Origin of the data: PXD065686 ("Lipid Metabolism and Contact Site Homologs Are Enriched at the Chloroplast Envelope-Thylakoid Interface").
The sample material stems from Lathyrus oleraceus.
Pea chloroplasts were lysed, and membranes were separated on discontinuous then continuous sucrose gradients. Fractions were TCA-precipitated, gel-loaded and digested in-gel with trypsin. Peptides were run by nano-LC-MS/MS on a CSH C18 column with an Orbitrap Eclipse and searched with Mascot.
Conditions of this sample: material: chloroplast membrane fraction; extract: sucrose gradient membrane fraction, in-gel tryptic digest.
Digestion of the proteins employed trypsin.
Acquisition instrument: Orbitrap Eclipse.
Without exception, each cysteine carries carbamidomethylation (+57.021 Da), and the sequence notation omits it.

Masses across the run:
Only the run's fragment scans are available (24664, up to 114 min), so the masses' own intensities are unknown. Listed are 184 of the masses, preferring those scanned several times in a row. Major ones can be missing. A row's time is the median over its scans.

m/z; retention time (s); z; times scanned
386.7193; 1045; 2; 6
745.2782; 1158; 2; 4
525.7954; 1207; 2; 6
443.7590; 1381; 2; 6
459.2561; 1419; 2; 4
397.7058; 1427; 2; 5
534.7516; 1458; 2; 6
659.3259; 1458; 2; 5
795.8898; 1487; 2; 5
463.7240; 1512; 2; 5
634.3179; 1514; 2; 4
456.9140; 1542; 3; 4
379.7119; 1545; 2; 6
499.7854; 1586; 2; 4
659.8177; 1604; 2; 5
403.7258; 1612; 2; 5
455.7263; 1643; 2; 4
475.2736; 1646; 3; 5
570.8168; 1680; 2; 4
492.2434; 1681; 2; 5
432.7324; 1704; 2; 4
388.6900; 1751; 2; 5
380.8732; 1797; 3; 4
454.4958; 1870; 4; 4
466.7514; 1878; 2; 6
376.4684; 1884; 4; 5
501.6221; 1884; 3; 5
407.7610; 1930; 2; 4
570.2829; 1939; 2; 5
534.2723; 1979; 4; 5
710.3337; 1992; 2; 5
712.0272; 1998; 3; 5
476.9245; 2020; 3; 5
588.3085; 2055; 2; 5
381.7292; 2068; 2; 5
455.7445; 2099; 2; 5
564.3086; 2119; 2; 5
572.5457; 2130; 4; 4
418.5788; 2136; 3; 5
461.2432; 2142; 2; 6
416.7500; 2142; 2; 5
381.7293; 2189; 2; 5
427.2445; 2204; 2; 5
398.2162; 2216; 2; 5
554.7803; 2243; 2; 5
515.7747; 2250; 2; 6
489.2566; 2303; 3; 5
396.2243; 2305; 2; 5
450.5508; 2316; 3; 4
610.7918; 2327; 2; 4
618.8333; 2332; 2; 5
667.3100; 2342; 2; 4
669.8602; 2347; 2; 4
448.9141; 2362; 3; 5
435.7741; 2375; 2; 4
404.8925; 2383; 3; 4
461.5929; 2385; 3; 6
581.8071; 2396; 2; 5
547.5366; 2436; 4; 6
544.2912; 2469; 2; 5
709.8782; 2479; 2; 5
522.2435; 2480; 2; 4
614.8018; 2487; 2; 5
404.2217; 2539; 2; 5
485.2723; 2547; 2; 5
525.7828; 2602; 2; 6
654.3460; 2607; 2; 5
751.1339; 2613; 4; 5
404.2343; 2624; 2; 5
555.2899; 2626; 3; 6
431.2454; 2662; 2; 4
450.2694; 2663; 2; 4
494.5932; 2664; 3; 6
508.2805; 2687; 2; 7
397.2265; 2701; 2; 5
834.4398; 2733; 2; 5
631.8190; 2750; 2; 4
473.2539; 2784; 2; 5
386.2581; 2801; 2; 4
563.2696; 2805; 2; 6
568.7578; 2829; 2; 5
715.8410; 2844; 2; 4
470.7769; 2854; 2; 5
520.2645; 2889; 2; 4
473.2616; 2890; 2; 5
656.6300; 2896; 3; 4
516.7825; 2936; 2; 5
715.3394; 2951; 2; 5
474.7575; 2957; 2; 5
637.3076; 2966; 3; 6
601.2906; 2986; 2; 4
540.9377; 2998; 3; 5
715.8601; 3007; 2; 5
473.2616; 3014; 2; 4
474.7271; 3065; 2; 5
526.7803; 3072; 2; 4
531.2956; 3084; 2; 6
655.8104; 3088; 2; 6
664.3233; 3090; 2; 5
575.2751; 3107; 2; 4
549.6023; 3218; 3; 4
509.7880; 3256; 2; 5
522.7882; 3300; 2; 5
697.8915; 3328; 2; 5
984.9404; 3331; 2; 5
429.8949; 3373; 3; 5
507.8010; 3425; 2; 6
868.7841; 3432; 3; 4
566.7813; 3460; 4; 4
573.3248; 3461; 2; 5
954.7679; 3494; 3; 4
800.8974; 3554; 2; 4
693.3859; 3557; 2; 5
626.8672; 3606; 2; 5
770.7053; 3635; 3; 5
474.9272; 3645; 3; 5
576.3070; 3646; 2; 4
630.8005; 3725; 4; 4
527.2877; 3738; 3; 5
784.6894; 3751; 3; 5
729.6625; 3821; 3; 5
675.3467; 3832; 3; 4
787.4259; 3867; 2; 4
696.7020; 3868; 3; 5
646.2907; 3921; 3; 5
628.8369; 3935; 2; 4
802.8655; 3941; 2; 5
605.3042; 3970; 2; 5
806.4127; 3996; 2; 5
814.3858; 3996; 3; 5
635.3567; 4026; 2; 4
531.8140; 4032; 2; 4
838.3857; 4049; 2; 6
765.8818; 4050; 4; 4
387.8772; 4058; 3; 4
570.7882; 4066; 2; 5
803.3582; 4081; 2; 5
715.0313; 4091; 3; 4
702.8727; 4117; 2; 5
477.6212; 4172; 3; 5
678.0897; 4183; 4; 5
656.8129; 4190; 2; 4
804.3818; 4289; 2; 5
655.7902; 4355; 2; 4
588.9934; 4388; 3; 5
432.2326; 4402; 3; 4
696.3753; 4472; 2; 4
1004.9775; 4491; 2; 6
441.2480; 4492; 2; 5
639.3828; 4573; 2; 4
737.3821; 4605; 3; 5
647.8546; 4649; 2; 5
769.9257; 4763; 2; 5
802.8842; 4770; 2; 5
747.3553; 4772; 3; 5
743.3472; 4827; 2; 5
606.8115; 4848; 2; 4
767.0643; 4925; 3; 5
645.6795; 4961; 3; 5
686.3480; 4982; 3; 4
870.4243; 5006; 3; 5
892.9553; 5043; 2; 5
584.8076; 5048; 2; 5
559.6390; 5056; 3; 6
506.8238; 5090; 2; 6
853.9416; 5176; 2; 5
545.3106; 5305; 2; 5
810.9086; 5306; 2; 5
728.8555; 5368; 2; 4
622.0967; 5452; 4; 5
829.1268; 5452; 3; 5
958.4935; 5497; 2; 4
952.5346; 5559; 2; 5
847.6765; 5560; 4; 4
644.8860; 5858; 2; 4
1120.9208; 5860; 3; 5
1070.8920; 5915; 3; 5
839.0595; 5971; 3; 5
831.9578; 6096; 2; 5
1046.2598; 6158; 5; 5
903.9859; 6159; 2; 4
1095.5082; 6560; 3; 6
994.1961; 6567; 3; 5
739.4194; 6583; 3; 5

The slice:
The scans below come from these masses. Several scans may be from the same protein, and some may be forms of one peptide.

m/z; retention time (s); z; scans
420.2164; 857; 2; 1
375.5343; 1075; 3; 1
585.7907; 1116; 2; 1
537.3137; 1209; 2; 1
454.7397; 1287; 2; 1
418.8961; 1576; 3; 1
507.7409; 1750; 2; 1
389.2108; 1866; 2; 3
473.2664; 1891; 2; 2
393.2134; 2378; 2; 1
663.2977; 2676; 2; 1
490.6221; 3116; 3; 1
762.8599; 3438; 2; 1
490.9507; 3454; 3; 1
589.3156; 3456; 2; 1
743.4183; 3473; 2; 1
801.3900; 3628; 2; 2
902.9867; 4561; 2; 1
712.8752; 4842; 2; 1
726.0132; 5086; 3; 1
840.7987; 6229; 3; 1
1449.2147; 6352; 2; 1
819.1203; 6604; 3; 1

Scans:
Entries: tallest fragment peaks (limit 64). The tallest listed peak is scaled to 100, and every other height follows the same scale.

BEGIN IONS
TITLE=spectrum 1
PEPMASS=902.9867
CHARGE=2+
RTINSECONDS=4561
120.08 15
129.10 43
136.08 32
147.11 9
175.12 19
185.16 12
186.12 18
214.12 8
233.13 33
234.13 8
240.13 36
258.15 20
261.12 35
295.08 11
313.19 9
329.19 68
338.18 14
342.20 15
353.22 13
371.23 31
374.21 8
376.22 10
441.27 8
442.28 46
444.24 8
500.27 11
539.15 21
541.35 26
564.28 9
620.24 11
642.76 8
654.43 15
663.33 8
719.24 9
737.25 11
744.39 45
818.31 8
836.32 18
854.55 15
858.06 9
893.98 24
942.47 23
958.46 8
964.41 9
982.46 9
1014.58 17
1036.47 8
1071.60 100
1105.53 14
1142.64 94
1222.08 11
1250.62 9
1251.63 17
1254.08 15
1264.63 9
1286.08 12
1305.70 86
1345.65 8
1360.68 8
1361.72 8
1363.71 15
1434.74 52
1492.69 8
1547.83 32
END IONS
Assignments:
175.12 y1 +R
329.19 y3 +PG
442.28 y4 +L
541.35 y5 +V
654.43 y6 +I
854.55 y8 +SL
1014.58 y9 +C
1071.60 y10 +G
1142.64 y11 +A
1305.70 y12 +Y
1434.74 y13 +E
1547.83 y14 +L
258.15 b2 +EK
371.23 b3 +L
500.27 b4 +E
663.33 b5 +Y
1264.63 b11
1363.71 b12 +V
240.13 b2-H2O
353.22 b3-H2O
893.98 precursor-H2O²⁺
136.08 Imm-Y
Peptide call: EKLEYAGCSLIVLPGR
Probability: 99%

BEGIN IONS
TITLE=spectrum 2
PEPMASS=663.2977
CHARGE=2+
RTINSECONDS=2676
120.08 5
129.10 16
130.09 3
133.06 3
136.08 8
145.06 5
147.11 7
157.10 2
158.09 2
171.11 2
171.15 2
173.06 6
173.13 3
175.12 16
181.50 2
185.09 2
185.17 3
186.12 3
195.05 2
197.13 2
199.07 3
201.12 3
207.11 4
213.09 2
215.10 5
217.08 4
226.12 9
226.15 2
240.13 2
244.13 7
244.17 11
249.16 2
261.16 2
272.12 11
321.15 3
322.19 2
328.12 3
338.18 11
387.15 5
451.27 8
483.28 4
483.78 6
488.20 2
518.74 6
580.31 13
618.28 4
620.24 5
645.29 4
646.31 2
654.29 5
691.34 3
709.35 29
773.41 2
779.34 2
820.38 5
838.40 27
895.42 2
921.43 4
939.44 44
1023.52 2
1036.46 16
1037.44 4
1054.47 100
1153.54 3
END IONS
Assignments:
175.12 y1 +R
338.18 y2 +Y
451.27 y3 +I
580.31 y4 +E
709.35 y5 +E
838.40 y6 +E
939.44 y7 +T
1054.47 y8 +D
1153.54 y9 +V
173.06 b2 +N(deam)G
272.12 b3 +V
387.15 b4 +D
488.20 b5 +T
158.09 y1-NH3
321.15 y2-NH3
691.34 y5-H2O
820.38 y6-H2O
921.43 y7-H2O
1036.46 y8-H2O
1037.44 y8-NH3
518.74 y8-H2O²⁺
145.06 a2
244.13 a3
654.29 precursor-H2O²⁺
129.10 internal GV-CO
157.10 internal GV
199.07 internal DT-H2O
215.10 internal VD
217.08 internal DT
136.08 Imm-Y
Peptide call: N(deam)GVDTEEEIYR
Probability: 98%

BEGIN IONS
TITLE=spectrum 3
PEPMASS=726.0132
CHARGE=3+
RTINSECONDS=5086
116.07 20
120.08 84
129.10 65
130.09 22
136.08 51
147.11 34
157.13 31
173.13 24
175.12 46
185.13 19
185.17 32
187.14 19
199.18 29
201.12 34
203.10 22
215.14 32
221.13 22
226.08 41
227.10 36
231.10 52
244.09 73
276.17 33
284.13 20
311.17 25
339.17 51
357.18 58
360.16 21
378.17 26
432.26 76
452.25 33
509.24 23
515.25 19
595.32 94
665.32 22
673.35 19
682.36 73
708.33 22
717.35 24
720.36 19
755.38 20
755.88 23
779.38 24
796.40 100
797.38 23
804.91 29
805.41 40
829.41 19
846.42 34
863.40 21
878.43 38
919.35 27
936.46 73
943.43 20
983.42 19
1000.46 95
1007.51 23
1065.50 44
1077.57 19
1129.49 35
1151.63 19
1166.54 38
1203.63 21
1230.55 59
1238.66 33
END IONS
Assignments:
175.12 y1 +R
276.17 y2 +T
432.26 y4 +GV
595.32 y5 +Y
682.36 y6 +S
796.40 y7 +N
943.43 y8 +M(ox)
1000.46 y9 +G
1129.49 y10 +E
1230.55 y11 +T
665.32 y12²⁺ +V
244.09 b2 +EN
357.18 b3 +L
779.38 y7-NH3
936.46 y9-CH4SO
983.42 y9-NH3
1065.50 y10-CH4SO
1166.54 y11-CH4SO
226.08 b2-H2O
339.17 b3-H2O
452.25 b4-H2O
829.41 b7-H2O
173.13 internal VT-CO
201.12 internal VT
203.10 internal TE-CO
231.10 internal TE
360.16 internal FTE-H2O
378.17 internal FTE
120.08 Imm-F
136.08 Imm-Y
Peptide call: ENLLFTEVTEGM(ox)NSYGVTR
Probability: 99%

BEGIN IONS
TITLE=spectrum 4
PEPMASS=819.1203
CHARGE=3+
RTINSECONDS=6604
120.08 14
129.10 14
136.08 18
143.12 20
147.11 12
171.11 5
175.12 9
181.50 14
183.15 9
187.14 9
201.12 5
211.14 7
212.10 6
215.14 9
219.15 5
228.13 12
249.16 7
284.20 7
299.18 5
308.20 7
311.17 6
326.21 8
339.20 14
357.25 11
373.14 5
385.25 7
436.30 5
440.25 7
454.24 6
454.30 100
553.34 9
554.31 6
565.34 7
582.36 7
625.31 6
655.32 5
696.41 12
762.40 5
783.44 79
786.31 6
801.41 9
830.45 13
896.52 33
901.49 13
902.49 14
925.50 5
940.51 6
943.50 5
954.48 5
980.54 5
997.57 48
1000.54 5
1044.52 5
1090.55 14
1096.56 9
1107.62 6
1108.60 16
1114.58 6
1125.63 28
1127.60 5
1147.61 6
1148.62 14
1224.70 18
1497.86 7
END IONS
Assignments:
147.11 y1 +K
357.25 y3 +PL
454.30 y4 +P
582.36 y5 +Q
696.41 y6 +N
783.44 y7 +S
896.52 y8 +I
997.57 y9 +T
1125.63 y10 +Q
1224.70 y11 +V
171.11 b2 +GI
284.20 b3 +L
385.25 b4 +T
129.10 y1-H2O
565.34 y5-NH3
440.25 y8-NH3²⁺
980.54 y9-NH3
1107.62 y10-H2O
1108.60 y10-NH3
554.31 y10-H2O²⁺
553.34 b6-H2O
940.51 b10-H2O
1114.58 b12-H2O
143.12 a2
183.15 internal PL-CO
187.14 internal LT-CO
201.12 internal IS
211.14 internal PL
215.14 internal LT
228.13 internal VQ
308.20 internal PPL
Peptide call: GILTSVQSTASSVVQTISNQPPLK
Probability: 99%

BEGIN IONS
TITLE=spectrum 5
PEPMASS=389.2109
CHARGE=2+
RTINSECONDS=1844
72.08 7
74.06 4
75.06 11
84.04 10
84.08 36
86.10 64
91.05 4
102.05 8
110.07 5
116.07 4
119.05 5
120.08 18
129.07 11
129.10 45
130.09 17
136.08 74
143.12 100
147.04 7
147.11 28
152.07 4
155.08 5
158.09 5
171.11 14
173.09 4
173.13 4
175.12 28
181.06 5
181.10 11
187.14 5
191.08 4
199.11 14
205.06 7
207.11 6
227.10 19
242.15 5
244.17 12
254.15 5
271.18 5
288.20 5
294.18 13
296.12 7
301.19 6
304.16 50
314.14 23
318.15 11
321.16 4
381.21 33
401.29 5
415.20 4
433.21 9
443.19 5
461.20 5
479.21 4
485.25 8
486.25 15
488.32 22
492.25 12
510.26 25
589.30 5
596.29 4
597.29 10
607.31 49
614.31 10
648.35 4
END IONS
Assignments:
147.11 y1 +K
294.18 y2 +F
381.21 y3 +S
510.26 y4 +E
607.31 y5 +P
304.16 y5²⁺
171.11 b2 +GI
129.10 y1-H2O
130.09 y1-NH3
492.25 y4-H2O
589.30 y5-H2O
143.12 a2
199.11 internal PE-CO
227.10 internal PE
296.12 internal PES-H2O
314.14 internal PES
461.20 internal PESF
84.04 Imm-E-H2O
84.08 Imm-K-NH3
86.10 Imm-L/I
102.05 Imm-E
120.08 Imm-F
Peptide call: GIPESFK
Probability: 99%

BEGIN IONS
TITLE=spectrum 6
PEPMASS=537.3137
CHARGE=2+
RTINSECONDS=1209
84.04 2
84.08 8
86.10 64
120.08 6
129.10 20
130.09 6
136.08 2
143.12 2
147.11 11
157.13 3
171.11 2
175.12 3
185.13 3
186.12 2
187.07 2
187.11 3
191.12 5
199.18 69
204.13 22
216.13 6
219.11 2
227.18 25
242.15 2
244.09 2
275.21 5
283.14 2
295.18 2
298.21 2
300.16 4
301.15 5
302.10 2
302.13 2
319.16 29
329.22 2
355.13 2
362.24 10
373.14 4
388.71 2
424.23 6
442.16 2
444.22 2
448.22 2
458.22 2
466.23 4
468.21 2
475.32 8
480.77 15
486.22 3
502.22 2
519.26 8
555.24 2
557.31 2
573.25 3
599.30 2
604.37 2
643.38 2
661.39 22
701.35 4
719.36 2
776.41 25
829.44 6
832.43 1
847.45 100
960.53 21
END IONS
Assignments:
147.11 y1 +K
275.21 y2 +K
362.24 y3 +S
475.32 y4 +L
604.37 y5 +E
661.39 y6 +G
776.41 y7 +D
388.71 y7²⁺
847.45 y8 +A
424.23 y8²⁺
960.53 y9 +L
480.77 y9²⁺
227.18 b2 +IL
298.21 b3 +A
599.30 b6 +DGE
129.10 y1-H2O
130.09 y1-NH3
643.38 y6-H2O
829.44 y8-H2O
199.18 a2
157.13 internal LA-CO
185.13 internal LA
187.07 internal AD
216.13 internal SK
244.09 internal ADG
300.16 internal LAD
302.10 internal DGE
329.22 internal LSK
373.14 internal ADGE
84.04 Imm-E-H2O
84.08 Imm-K-NH3
86.10 Imm-L/I
Peptide call: ILADGELSKK
Probability: 99%

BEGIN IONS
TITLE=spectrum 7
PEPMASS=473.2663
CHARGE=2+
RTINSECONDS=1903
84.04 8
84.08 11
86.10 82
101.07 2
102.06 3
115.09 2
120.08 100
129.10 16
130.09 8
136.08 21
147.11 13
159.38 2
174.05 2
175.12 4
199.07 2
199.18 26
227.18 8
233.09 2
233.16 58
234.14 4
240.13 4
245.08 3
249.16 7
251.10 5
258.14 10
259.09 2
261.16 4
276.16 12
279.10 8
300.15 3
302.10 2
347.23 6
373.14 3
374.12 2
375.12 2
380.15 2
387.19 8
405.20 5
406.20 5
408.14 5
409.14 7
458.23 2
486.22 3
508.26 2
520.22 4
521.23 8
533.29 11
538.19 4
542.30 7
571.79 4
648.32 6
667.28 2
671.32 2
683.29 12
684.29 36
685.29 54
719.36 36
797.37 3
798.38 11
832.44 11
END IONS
Against scan 6, this peptide measures about 128.09 Da lighter. The peaks in common include that scan's b2 and y1. Moved by the same mass: scan 6's y3 to 234.14 (y2 here), y4 to 347.23 (y3 here), y6 to 533.29 (y5 here), y7 to 648.32 (y6 here), y8 to 719.36 (y7 here).
Assignments:
147.11 y1 +K
234.14 y2 +S
347.23 y3 +L
533.29 y5 +GE
648.32 y6 +D
719.36 y7 +A
832.44 y8 +L
227.18 b2 +IL
129.10 y1-H2O
130.09 y1-NH3
258.14 y5-H2O²⁺
199.18 a2
300.15 internal LAD
302.10 internal DGE
373.14 internal ADGE
387.19 internal GELS
84.04 Imm-E-H2O
84.08 Imm-K-NH3
86.10 Imm-L/I
102.06 Imm-E
Peptide call: ILADGELSK
Probability: 99%

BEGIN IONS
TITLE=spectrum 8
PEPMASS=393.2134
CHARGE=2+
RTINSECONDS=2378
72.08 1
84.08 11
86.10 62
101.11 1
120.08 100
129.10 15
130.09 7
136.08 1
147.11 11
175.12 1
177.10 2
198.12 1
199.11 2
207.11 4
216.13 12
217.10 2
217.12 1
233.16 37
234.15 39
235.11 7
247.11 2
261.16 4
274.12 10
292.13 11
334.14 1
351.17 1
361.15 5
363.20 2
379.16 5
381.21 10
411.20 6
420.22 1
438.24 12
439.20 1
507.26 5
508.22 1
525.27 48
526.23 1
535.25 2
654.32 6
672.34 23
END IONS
Assignments:
147.11 y1 +K
234.15 y2 +S
381.21 y3 +F
438.24 y4 +G
525.27 y5 +S
672.34 y6 +F
261.16 b2 +LF
129.10 y1-H2O
130.09 y1-NH3
216.13 y2-H2O
217.12 y2-NH3
363.20 y3-H2O
420.22 y4-H2O
507.26 y5-H2O
654.32 y6-H2O
233.16 a2
207.11 internal FS-CO
217.10 internal FS-H2O
235.11 internal FS
274.12 internal FSG-H2O
292.13 internal FSG
379.16 internal SGFS
439.20 internal FSGF
84.08 Imm-K-NH3
86.10 Imm-L/I
101.11 Imm-K
120.08 Imm-F
Peptide call: LFSGFSK
Probability: 99%

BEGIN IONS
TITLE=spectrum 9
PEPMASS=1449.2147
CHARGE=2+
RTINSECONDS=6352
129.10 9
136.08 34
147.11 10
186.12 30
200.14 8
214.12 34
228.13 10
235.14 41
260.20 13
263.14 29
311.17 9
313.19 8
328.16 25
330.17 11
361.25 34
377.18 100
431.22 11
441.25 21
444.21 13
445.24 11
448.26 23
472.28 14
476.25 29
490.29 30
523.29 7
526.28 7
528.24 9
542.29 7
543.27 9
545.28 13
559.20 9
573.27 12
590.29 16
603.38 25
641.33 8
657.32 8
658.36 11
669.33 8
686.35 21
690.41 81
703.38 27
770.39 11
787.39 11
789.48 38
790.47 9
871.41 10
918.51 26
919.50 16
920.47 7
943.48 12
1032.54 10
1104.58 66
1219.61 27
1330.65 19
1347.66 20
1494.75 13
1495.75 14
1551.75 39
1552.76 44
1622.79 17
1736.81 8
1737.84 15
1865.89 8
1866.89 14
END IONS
Assignments:
147.11 y1 +K
260.20 y2 +L
361.25 y3 +T
490.29 y4 +E
603.38 y5 +L
690.41 y6 +S
789.48 y7 +V
918.51 y8 +E
1104.58 y10 +GE
1219.61 y11 +D
1347.66 y12 +Q
1494.75 y13 +F
1551.75 y14 +G
1622.79 y15 +A
1865.89 y17 +EN
263.14 b2 +YV
377.18 b3 +N
476.25 b4 +V
590.29 b5 +N
703.38 b6 +L
1032.54 b9 +TDI
129.10 y1-H2O
472.28 y4-H2O
1330.65 y12-NH3
573.27 b5-NH3
686.35 b6-NH3
787.39 b7-NH3
235.14 a2
448.26 a4
186.12 internal VN-CO
200.14 internal NL-CO
214.12 internal VN
228.13 internal NL
313.19 internal VNV
328.16 internal NVN
330.17 internal LTD
441.25 internal NVNL
444.21 internal NLTD
136.08 Imm-Y
1495.75 y13 isotope
1552.76 y14 isotope
1866.89 y17 isotope
Peptide call: YVNVNLTDIENAGFQDGEEVSLETLK
Probability: 90%

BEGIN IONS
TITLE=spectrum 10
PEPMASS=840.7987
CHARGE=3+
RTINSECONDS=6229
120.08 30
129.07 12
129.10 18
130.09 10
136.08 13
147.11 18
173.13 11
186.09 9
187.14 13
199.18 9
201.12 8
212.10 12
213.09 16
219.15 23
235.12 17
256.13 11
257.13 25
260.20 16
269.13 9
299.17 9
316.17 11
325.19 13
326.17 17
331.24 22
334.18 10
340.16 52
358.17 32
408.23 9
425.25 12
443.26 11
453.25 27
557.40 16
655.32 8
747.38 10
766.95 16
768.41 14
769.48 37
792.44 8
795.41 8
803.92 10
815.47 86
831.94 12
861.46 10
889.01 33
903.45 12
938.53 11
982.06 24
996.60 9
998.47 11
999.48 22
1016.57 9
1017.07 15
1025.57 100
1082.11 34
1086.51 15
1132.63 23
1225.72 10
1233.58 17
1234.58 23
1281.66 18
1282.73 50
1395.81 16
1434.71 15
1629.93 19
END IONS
Assignments:
147.11 y1 +K
260.20 y2 +I
331.24 y3 +A
557.40 y5 +LI
769.48 y7 +PD
996.60 y9 +NL
1225.72 y11 +TQ
1282.73 y12 +G
1395.81 y13 +L
766.95 y14²⁺ +H
1629.93 y15 +P
815.47 y15²⁺
889.01 y16²⁺ +F
938.53 y17²⁺ +V
982.06 y18²⁺ +S
1025.57 y19²⁺ +S
1082.11 y20²⁺ +I
1132.63 y21²⁺ +T
129.07 b2 +AG
257.13 b3 +Q
358.17 b4 +T
129.10 y1-H2O
130.09 y1-NH3
1016.57 y19-H2O²⁺
1017.07 y19-NH3²⁺
340.16 b4-H2O
453.25 b5-H2O
173.13 internal IS-CO
186.09 internal GQ
201.12 internal IS
213.09 internal PD
235.12 internal PH
316.17 internal SVF-H2O
325.19 internal NLP
326.17 internal LPD
334.18 internal SVF
120.08 Imm-F
Peptide call: AGQTISSVFPHLGTQNLPDLIAIK
Probability: 99%

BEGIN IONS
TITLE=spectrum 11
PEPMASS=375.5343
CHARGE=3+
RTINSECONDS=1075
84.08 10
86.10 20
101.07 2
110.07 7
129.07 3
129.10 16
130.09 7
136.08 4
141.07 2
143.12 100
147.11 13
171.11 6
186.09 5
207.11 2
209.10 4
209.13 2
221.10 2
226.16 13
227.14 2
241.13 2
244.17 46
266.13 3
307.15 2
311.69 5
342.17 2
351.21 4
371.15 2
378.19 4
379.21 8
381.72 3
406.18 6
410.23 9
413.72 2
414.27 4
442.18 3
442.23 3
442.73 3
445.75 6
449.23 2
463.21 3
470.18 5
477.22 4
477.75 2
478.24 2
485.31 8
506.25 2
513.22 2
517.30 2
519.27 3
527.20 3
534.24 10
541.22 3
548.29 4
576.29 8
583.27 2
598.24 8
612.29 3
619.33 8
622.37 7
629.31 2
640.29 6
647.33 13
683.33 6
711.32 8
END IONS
Assignments:
147.11 y1 +K
244.17 y2 +P
414.27 y4 +GL
485.31 y5 +A
622.37 y6 +H
311.69 y6²⁺
413.72 y8²⁺ +GM(ox)
442.23 y9²⁺ +G
477.75 y10²⁺ +A
171.11 b2 +GI
640.29 b7
711.32 b8 +A
129.10 y1-H2O
130.09 y1-NH3
226.16 y2-H2O
227.14 y2-NH3
381.72 y8-CH4SO²⁺
410.23 y9-CH4SO²⁺
445.75 y10-CH4SO²⁺
576.29 b7-CH4SO
647.33 b8-CH4SO
143.12 a2
612.29 a7
683.33 a8
101.07 internal AG-CO
129.07 internal AG
186.09 internal AGG
209.10 internal HA
266.13 internal HAG
379.21 internal HAGL
84.08 Imm-K-NH3
86.10 Imm-L/I
110.07 Imm-H
Peptide call: GIAGGM(ox)HAGLPK
Probability: 99%

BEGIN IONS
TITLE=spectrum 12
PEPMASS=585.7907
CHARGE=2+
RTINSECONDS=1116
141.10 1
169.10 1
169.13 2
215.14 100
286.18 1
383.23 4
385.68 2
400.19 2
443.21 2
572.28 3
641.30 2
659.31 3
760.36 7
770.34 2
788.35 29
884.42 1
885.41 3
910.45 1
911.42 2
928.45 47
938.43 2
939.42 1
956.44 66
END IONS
Assignments:
215.14 y2 +PV
286.18 y3 +A
383.23 y4 +P
400.19 b4
572.28 b6 +TA
659.31 b7 +S
788.35 b8 +E
885.41 b9 +P
443.21 b9²⁺
956.44 b10 +A
641.30 b7-H2O
770.34 b8-H2O
385.68 b8-H2O²⁺
938.43 b10-H2O
939.42 b10-NH3
760.36 a8
928.45 a10
141.10 internal PA-CO
169.10 internal PA
Peptide call: RGGETASEPAPV
Probability: 99%

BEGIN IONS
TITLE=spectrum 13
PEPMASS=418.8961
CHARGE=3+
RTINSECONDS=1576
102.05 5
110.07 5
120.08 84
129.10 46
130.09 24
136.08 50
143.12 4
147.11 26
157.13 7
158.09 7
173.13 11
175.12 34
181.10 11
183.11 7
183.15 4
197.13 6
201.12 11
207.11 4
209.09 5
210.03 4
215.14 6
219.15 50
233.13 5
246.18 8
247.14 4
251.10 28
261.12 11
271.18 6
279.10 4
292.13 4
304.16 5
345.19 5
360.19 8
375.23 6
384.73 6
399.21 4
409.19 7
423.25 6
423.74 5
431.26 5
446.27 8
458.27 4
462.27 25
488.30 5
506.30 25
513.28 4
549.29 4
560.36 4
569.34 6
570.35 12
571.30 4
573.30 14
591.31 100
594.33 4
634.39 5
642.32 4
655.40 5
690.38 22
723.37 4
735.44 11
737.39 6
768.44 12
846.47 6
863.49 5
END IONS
Assignments:
147.11 y1 +K
246.18 y2 +V
506.30 y4 +PY
634.39 y5 +K
735.44 y6 +T
863.49 y7 +Q
571.30 y9²⁺ +DY
129.10 y1-H2O
130.09 y1-NH3
846.47 y7-NH3
423.25 y7-H2O²⁺
423.74 y7-NH3²⁺
201.12 a2
360.19 internal PYV
136.08 Imm-Y
Peptide call: LDYQTKPYVK
Probability: 99%

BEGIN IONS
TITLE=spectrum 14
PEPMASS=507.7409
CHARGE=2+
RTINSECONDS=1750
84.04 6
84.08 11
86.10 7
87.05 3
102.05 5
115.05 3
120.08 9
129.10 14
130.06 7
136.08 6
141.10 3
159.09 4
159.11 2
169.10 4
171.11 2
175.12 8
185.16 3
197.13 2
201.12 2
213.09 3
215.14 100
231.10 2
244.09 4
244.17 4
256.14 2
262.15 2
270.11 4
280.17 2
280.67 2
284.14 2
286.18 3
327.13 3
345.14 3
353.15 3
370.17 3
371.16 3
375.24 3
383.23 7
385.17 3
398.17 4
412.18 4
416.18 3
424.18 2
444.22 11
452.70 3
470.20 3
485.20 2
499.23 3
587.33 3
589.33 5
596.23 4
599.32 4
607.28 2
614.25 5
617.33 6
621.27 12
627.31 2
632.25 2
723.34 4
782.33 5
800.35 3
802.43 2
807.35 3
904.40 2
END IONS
Relative to scan 12, this peptide measures about 156.10 Da lighter. The peaks in common include scan 12's y2, y3 and y4. Moved by the same mass: scan 12's b4 to 244.09 (b3 here), b6 to 416.18 (b5 here), b8 to 632.25 (b7 here), b10 to 800.35 (b9 here).
Assignments:
215.14 y2 +PV
286.18 y3 +A
383.23 y4 +P
115.05 b2 +GG
244.09 b3 +E
345.14 b4 +T
416.18 b5 +A
632.25 b7 +SE
800.35 b9 +PA
197.13 y2-H2O
327.13 b4-H2O
398.17 b5-H2O
485.20 b6-H2O
614.25 b7-H2O
782.33 b9-H2O
87.05 a2
499.23 precursor-NH3²⁺
141.10 internal PA-CO
169.10 internal PA
213.09 internal ET-H2O
231.10 internal ET
385.17 internal ASEP
84.04 Imm-E-H2O
102.05 Imm-E
Peptide call: GGETASEPAPV
Probability: 99%

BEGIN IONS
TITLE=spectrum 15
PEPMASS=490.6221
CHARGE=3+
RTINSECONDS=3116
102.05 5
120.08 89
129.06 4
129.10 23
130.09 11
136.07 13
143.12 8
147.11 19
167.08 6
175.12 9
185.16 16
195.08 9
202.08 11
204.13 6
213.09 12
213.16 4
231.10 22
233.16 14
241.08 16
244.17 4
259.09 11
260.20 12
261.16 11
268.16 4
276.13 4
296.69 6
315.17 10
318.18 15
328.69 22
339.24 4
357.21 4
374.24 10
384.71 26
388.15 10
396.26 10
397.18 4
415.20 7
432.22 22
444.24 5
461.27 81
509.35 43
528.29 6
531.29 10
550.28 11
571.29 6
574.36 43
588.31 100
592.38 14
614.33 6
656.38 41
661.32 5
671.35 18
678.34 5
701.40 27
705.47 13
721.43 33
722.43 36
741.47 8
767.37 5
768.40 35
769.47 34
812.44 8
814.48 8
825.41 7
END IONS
Assignments:
147.11 y1 +K
204.13 y2 +G
261.16 y3 +G
318.18 y4 +G
432.22 y5 +N
531.29 y6 +V
588.31 y7 +G
701.40 y8 +I
814.48 y9 +I
396.26 b4
509.35 b5 +I
656.38 b6 +M(ox)
328.69 b6²⁺
769.47 b7 +I
129.10 y1-H2O
130.09 y1-NH3
415.20 y5-NH3
571.29 y7-NH3
592.38 b6-CH4SO
705.47 b7-CH4SO
741.47 a7
268.16 internal PAV
528.29 internal PAVIM(ox)
Peptide call: KPAVIM(ox)IIGVNGGGK
Probability: 99%
Further peaks fit a co-eluting peptide: EEFLSNLK (2+, m/z 490.26): b2 259.09, y2 260.20, y3 374.24, y4 461.27, y5 574.36, y6 721.43

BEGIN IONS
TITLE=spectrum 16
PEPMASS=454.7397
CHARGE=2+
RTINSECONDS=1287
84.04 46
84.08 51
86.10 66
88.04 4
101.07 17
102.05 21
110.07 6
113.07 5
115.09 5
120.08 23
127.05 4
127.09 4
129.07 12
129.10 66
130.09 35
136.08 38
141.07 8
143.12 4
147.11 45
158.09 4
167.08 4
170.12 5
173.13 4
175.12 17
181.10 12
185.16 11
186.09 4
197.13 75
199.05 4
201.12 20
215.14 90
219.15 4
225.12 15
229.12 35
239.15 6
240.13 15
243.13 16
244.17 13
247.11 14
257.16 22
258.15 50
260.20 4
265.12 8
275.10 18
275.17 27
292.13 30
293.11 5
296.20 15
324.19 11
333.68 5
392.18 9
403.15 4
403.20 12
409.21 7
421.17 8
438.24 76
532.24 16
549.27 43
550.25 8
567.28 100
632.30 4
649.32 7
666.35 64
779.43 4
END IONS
Assignments:
147.11 y1 +K
275.17 y2 +Q
438.24 y3 +Y
567.28 y4 +E
666.35 y5 +V
333.68 y5²⁺
779.43 y6 +L
243.13 b2 +EL
129.10 y1-H2O
130.09 y1-NH3
257.16 y2-H2O
258.15 y2-NH3
549.27 y4-H2O
550.25 y4-NH3
649.32 y5-NH3
225.12 b2-H2O
324.19 b3-H2O
102.05 a1
215.14 a2
201.12 internal VE-CO
229.12 internal VE
265.12 internal EY-CO
275.10 internal EY-H2O
292.13 internal YQ
293.11 internal EY
392.18 internal VEY
421.17 internal EYQ
84.04 Imm-E-H2O
84.08 Imm-K-NH3
86.10 Imm-L/I
101.07 Imm-Q
136.08 Imm-Y
Peptide call: ELVEYQK
Probability: 99%

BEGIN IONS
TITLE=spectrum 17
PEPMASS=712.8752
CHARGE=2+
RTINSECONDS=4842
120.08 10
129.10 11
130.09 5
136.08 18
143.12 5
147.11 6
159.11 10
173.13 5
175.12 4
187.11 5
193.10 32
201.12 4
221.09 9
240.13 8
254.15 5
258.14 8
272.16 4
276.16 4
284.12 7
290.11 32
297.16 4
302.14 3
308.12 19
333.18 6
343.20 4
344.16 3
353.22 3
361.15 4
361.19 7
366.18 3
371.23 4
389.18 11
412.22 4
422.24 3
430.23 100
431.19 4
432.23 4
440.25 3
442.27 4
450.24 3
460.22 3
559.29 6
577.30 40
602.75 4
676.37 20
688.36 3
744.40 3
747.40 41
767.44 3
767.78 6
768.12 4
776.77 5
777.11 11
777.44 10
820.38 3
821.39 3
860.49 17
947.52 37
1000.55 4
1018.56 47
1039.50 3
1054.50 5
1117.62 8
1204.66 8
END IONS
Assignments:
147.11 y1 +K
276.16 y2 +E
333.18 y3 +G
430.23 y4 +P
577.30 y5 +F
676.37 y6 +V
747.40 y7 +A
860.49 y8 +L
947.52 y9 +S
1018.56 y10 +A
1117.62 y11 +V
1204.66 y12 +S
221.09 b2 +GY
308.12 b3 +S
129.10 y1-H2O
130.09 y1-NH3
258.14 y2-H2O
412.22 y4-H2O
559.29 y5-H2O
1000.55 y10-H2O
290.11 b3-H2O
389.18 b4-H2O
460.22 b5-H2O
193.10 a2
159.11 internal SV-CO
173.13 internal SL-CO
187.11 internal SV
201.12 internal SL
254.15 internal ASL-H2O
272.16 internal ASL
284.12 internal PGE
343.20 internal ASLA
371.23 internal VASL
431.19 internal FPGE
120.08 Imm-F
136.08 Imm-Y
Peptide call: GYSVASLAVFPGEK
Probability: 99%

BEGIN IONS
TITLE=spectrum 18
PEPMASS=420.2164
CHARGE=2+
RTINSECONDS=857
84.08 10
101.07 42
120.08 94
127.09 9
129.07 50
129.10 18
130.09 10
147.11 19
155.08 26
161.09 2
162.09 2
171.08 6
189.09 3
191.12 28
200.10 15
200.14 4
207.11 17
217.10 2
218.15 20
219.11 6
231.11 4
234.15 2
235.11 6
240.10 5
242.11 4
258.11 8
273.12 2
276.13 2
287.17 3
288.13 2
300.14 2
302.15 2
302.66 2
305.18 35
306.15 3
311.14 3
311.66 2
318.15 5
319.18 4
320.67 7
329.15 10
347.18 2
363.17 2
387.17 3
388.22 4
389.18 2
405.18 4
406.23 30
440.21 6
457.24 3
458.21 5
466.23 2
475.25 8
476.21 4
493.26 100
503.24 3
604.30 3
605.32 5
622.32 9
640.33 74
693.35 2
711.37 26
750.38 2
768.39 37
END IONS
Assignments:
147.11 y1 +K
218.15 y2 +A
305.18 y3 +S
406.23 y4 +T
493.26 y5 +S
640.33 y6 +F
320.67 y6²⁺
711.37 y7 +A
768.39 y8 +G
129.07 b2 +AG
200.10 b3 +A
129.10 y1-H2O
130.09 y1-NH3
200.14 y2-H2O
287.17 y3-H2O
388.22 y4-H2O
475.25 y5-H2O
622.32 y6-H2O
311.66 y6-H2O²⁺
693.35 y7-H2O
347.18 y7-H2O²⁺
750.38 y8-H2O
101.07 a2
161.09 internal ST-CO
171.08 internal ST-H2O
189.09 internal ST
191.12 internal AF-CO
207.11 internal FS-CO
217.10 internal FS-H2O
219.11 internal AF
235.11 internal FS
276.13 internal GAF
288.13 internal AFS-H2O
306.15 internal AFS
363.17 internal GAFS
84.08 Imm-K-NH3
120.08 Imm-F
Peptide call: AGAFSTSAK
Probability: 99%

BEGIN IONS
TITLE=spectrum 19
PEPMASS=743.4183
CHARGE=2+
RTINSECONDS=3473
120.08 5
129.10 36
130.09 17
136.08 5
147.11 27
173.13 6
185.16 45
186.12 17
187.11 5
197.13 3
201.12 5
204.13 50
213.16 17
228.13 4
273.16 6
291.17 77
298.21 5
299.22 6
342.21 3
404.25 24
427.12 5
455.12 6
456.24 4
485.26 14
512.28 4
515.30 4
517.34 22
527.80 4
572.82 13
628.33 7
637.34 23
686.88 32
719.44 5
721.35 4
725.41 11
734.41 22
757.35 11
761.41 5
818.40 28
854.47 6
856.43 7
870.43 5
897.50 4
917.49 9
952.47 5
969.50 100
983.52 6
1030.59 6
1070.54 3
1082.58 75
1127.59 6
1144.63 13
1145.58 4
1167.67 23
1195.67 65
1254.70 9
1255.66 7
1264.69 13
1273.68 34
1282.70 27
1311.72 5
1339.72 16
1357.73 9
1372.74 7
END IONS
Assignments:
147.11 y1 +K
204.13 y2 +G
291.17 y3 +S
404.25 y4 +L
517.34 y5 +I
761.41 y7 +ED
1030.59 y9 +LR
1144.63 y10 +N
572.82 y10²⁺
1273.68 y11 +E
637.34 y11²⁺
1372.74 y12 +V
686.88 y12²⁺
213.16 b2 +IV
342.21 b3 +E
456.24 b4 +N
854.47 b7 +LRE
969.50 b8 +D
485.26 b8²⁺
1082.58 b9 +I
1195.67 b10 +L
1282.70 b11 +S
1339.72 b12 +G
129.10 y1-H2O
130.09 y1-NH3
186.12 y2-H2O
187.11 y2-NH3
273.16 y3-H2O
1255.66 y11-H2O
628.33 y11-H2O²⁺
952.47 b8-NH3
1264.69 b11-H2O
185.16 a2
1167.67 a10
1254.70 a11
1311.72 a12
734.41 precursor-H2O²⁺
173.13 internal LS-CO
201.12 internal LS
228.13 internal NL
Peptide call: IVENLREDILSGK
Probability: 99%

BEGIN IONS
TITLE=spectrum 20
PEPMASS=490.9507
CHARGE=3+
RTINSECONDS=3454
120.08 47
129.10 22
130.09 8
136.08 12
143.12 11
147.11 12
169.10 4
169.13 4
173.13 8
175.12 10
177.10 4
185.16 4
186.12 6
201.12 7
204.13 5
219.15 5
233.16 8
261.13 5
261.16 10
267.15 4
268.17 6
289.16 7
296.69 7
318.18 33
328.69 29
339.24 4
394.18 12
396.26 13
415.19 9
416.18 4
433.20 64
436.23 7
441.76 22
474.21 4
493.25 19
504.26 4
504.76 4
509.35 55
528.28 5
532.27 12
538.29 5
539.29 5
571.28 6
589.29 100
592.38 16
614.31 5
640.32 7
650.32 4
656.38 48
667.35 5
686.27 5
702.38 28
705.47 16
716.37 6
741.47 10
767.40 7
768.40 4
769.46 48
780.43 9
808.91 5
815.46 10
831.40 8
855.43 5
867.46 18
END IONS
Against scan 15, this peptide measures about 0.99 Da heavier. Shared peaks include scan 15's b5, b6, b6²⁺, b7, y1, y2, y3 and y4. Moved by the same mass: that scan's y5 to 433.20, y6 to 532.27, y7 to 589.29, y8 to 702.38, y9 to 815.46.
Assignments:
147.11 y1 +K
204.13 y2 +G
261.16 y3 +G
318.18 y4 +G
433.20 y5 +N(deam)
532.27 y6 +V
589.29 y7 +G
702.38 y8 +I
815.46 y9 +I
396.26 b4
509.35 b5 +I
656.38 b6 +M(ox)
328.69 b6²⁺
769.46 b7 +I
129.10 y1-H2O
130.09 y1-NH3
186.12 y2-H2O
416.18 y5-NH3
592.38 b6-CH4SO
705.47 b7-CH4SO
741.47 a7
169.10 internal PA
261.13 internal IM(ox)
268.17 internal PAV
528.28 internal PAVIM(ox)
Peptide call: KPAVIM(ox)IIGVN(deam)GGGK
Probability: 99%

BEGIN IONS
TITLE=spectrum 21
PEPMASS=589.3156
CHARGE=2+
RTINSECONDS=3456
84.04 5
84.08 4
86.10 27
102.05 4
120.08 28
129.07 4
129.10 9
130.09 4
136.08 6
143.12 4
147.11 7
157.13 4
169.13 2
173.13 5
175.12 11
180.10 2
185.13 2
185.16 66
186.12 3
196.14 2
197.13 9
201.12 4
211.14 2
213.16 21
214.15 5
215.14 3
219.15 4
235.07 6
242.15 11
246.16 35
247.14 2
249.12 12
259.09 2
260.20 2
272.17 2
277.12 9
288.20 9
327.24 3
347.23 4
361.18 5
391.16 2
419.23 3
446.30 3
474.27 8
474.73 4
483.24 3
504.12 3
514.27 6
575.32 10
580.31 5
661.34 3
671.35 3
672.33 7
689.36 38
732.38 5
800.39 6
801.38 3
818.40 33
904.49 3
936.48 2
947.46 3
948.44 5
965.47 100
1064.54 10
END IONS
Assignments:
175.12 y1 +R
246.16 y2 +A
361.18 y3 +D
474.27 y4 +L
575.32 y5 +T
689.36 y6 +N
818.40 y7 +E
965.47 y8 +F
483.24 y8²⁺
1064.54 y9 +V
213.16 b2 +IV
671.35 y6-H2O
672.33 y6-NH3
800.39 y7-H2O
801.38 y7-NH3
947.46 y8-H2O
948.44 y8-NH3
474.73 y8-NH3²⁺
185.16 a2
580.31 precursor-H2O²⁺
197.13 internal TL-H2O
215.14 internal TL
219.15 internal VF-CO
247.14 internal VF
249.12 internal FE-CO
277.12 internal FE
391.16 internal FEN
84.04 Imm-E-H2O
86.10 Imm-L/I
102.05 Imm-E
120.08 Imm-F
Peptide call: IVFENTLDAR
Probability: 99%

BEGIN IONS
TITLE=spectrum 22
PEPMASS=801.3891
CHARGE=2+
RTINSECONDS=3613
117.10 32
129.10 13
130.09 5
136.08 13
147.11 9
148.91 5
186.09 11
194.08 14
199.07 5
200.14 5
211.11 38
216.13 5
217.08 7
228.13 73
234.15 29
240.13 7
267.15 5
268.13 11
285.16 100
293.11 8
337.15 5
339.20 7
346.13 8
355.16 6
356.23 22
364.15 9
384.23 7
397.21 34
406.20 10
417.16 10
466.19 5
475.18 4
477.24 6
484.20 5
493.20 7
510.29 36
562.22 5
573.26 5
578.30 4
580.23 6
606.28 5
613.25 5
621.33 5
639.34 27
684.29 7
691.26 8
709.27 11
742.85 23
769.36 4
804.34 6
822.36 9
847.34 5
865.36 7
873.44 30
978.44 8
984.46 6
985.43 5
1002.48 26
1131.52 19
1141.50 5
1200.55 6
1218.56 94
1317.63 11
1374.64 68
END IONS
Assignments: nothing assigned
Peptide call: none found
A peptide near this m/z would explain some peaks: VQGVSQEAYELYSK (2+, m/z 800.90): y1 147.11, b2 228.13, y2 234.15, b3 285.16, b4 384.23, y3 397.21, y4 510.29, y5 639.34, y7 873.44, y8 1002.48

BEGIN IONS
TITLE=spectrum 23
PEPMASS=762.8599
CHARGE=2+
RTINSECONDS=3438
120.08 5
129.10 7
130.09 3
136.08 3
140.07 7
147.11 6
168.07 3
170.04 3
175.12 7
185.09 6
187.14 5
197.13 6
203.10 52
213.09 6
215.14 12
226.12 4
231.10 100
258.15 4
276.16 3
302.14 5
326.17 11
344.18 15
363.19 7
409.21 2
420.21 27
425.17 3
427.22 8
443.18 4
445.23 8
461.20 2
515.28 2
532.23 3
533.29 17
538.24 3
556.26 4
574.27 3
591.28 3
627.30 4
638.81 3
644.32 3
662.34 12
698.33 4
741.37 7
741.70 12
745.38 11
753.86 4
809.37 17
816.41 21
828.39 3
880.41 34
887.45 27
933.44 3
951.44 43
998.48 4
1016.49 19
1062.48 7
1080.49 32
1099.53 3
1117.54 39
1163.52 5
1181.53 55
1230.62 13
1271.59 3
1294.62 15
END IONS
Assignments:
147.11 y1 +K
276.16 y2 +E
363.19 y3 +S
420.21 y4 +G
533.29 y5 +L
662.34 y6 +E
809.37 y7 +M(ox)
880.41 y8 +A
951.44 y9 +A
1080.49 y10 +E
1181.53 y11 +T
591.28 y11²⁺
1294.62 y12 +I
231.10 b2 +TE
344.18 b3 +I
445.23 b4 +T
574.27 b5 +E
129.10 y1-H2O
130.09 y1-NH3
258.15 y2-H2O
515.28 y5-H2O
644.32 y6-H2O
745.38 y7-CH4SO
816.41 y8-CH4SO
887.45 y9-CH4SO
933.44 y9-H2O
1016.49 y10-CH4SO
1062.48 y10-H2O
532.23 y10-NH3²⁺
1117.54 y11-CH4SO
1163.52 y11-H2O
1230.62 y12-CH4SO
638.81 y12-H2O²⁺
213.09 b2-H2O
326.17 b3-H2O
427.22 b4-H2O
556.26 b5-H2O
627.30 b6-H2O
698.33 b7-H2O
203.10 a2
753.86 precursor-H2O²⁺
187.14 internal IT-CO
197.13 internal IT-H2O
215.14 internal IT
302.14 internal TEA
Peptide call: TEITEAAM(ox)ELGSEK
Probability: 99%

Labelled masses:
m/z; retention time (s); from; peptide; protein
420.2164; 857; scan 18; AGAFSTSAK; RPL15
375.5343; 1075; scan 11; GIAGGM(ox)HAGLPK; RPL15
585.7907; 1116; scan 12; RGGETASEPAPV; RPL15
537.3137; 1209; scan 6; ILADGELSKK; RPL15
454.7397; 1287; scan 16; ELVEYQK; Stress-response A/B barrel domain-containing protein (A0A9D4X7K7)
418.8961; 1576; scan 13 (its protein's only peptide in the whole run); LDYQTKPYVK; Dolichyl-diphosphooligosaccharide--protein glycosyltransferase subunit 1 (A0A9D4WIR9) (rests on one peptide)
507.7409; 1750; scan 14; GGETASEPAPV; RPL15
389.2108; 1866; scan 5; GIPESFK; Stress-response A/B barrel domain-containing protein (A0A9D4X7K7)
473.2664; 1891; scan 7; ILADGELSK; RPL15
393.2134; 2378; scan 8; LFSGFSK; SRP54-type proteins GTP-binding domain-containing protein (A0A9D5ARC7)
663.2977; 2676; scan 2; N(deam)GVDTEEEIYR; Cytochrome c-553 (A0A9D5A9H3)
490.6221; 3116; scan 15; KPAVIM(ox)IIGVNGGGK; SRP54-type proteins GTP-binding domain-containing protein (A0A9D5ARC7)
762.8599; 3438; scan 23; TEITEAAM(ox)ELGSEK; Nucleoid-associated protein (A0A9D4YK97)
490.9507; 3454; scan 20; KPAVIM(ox)IIGVN(deam)GGGK; SRP54-type proteins GTP-binding domain-containing protein (A0A9D5ARC7)
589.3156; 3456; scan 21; IVFENTLDAR; V-type proton ATPase subunit E1 (A0A9D5B8X4)
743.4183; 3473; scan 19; IVENLREDILSGK; SRP54-type proteins GTP-binding domain-containing protein (A0A9D5ARC7)
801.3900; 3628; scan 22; unknown; -
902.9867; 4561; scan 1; EKLEYAGCSLIVLPGR; RPL15
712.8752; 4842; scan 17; GYSVASLAVFPGEK; Stress-response A/B barrel domain-containing protein (A0A9D4X7K7)
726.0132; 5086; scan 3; ENLLFTEVTEGM(ox)NSYGVTR; Probable N-acetyl-gamma-glutamyl-phosphate reductase, chloroplastic (A0A9D5A921)
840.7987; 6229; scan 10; AGQTISSVFPHLGTQNLPDLIAIK; Probable N-acetyl-gamma-glutamyl-phosphate reductase, chloroplastic (A0A9D5A921)
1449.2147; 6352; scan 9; YVNVNLTDIENAGFQDGEEVSLETLK; RPL15
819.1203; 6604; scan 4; GILTSVQSTASSVVQTISNQPPLK; Plastid lipid-associated protein/fibrillin conserved domain-containing protein (A0A9D5BNP7)

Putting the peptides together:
- Scans 1, 6, 7, 9, 11, 12, 14 and 18: 8 peptides of Large ribosomal subunit protein uL15c (RPL15, P31165). These scans cover residues 131-168, 186-195, 200-224 and 247-258 of its 258 residues.
- Scans 3 and 10: 2 peptides of Probable N-acetyl-gamma-glutamyl-phosphate reductase, chloroplastic (KIW84_063014, A0A9D5A921). These scans cover residues 107-130 and 257-275 of its 413 residues.
- Scans 5, 16 and 17: 3 peptides of Stress-response A/B barrel domain-containing protein (KIW84_040625, A0A9D4X7K7). These scans cover residues 182-188, 206-219 and 229-235 of its 263 residues.
- Scans 8, 15, 19 and 20: 3 peptides of SRP54-type proteins GTP-binding domain-containing protein (KIW84_045153, A0A9D5ARC7). These scans cover residues 68-74, 118-130 and 164-178 of its 367 residues.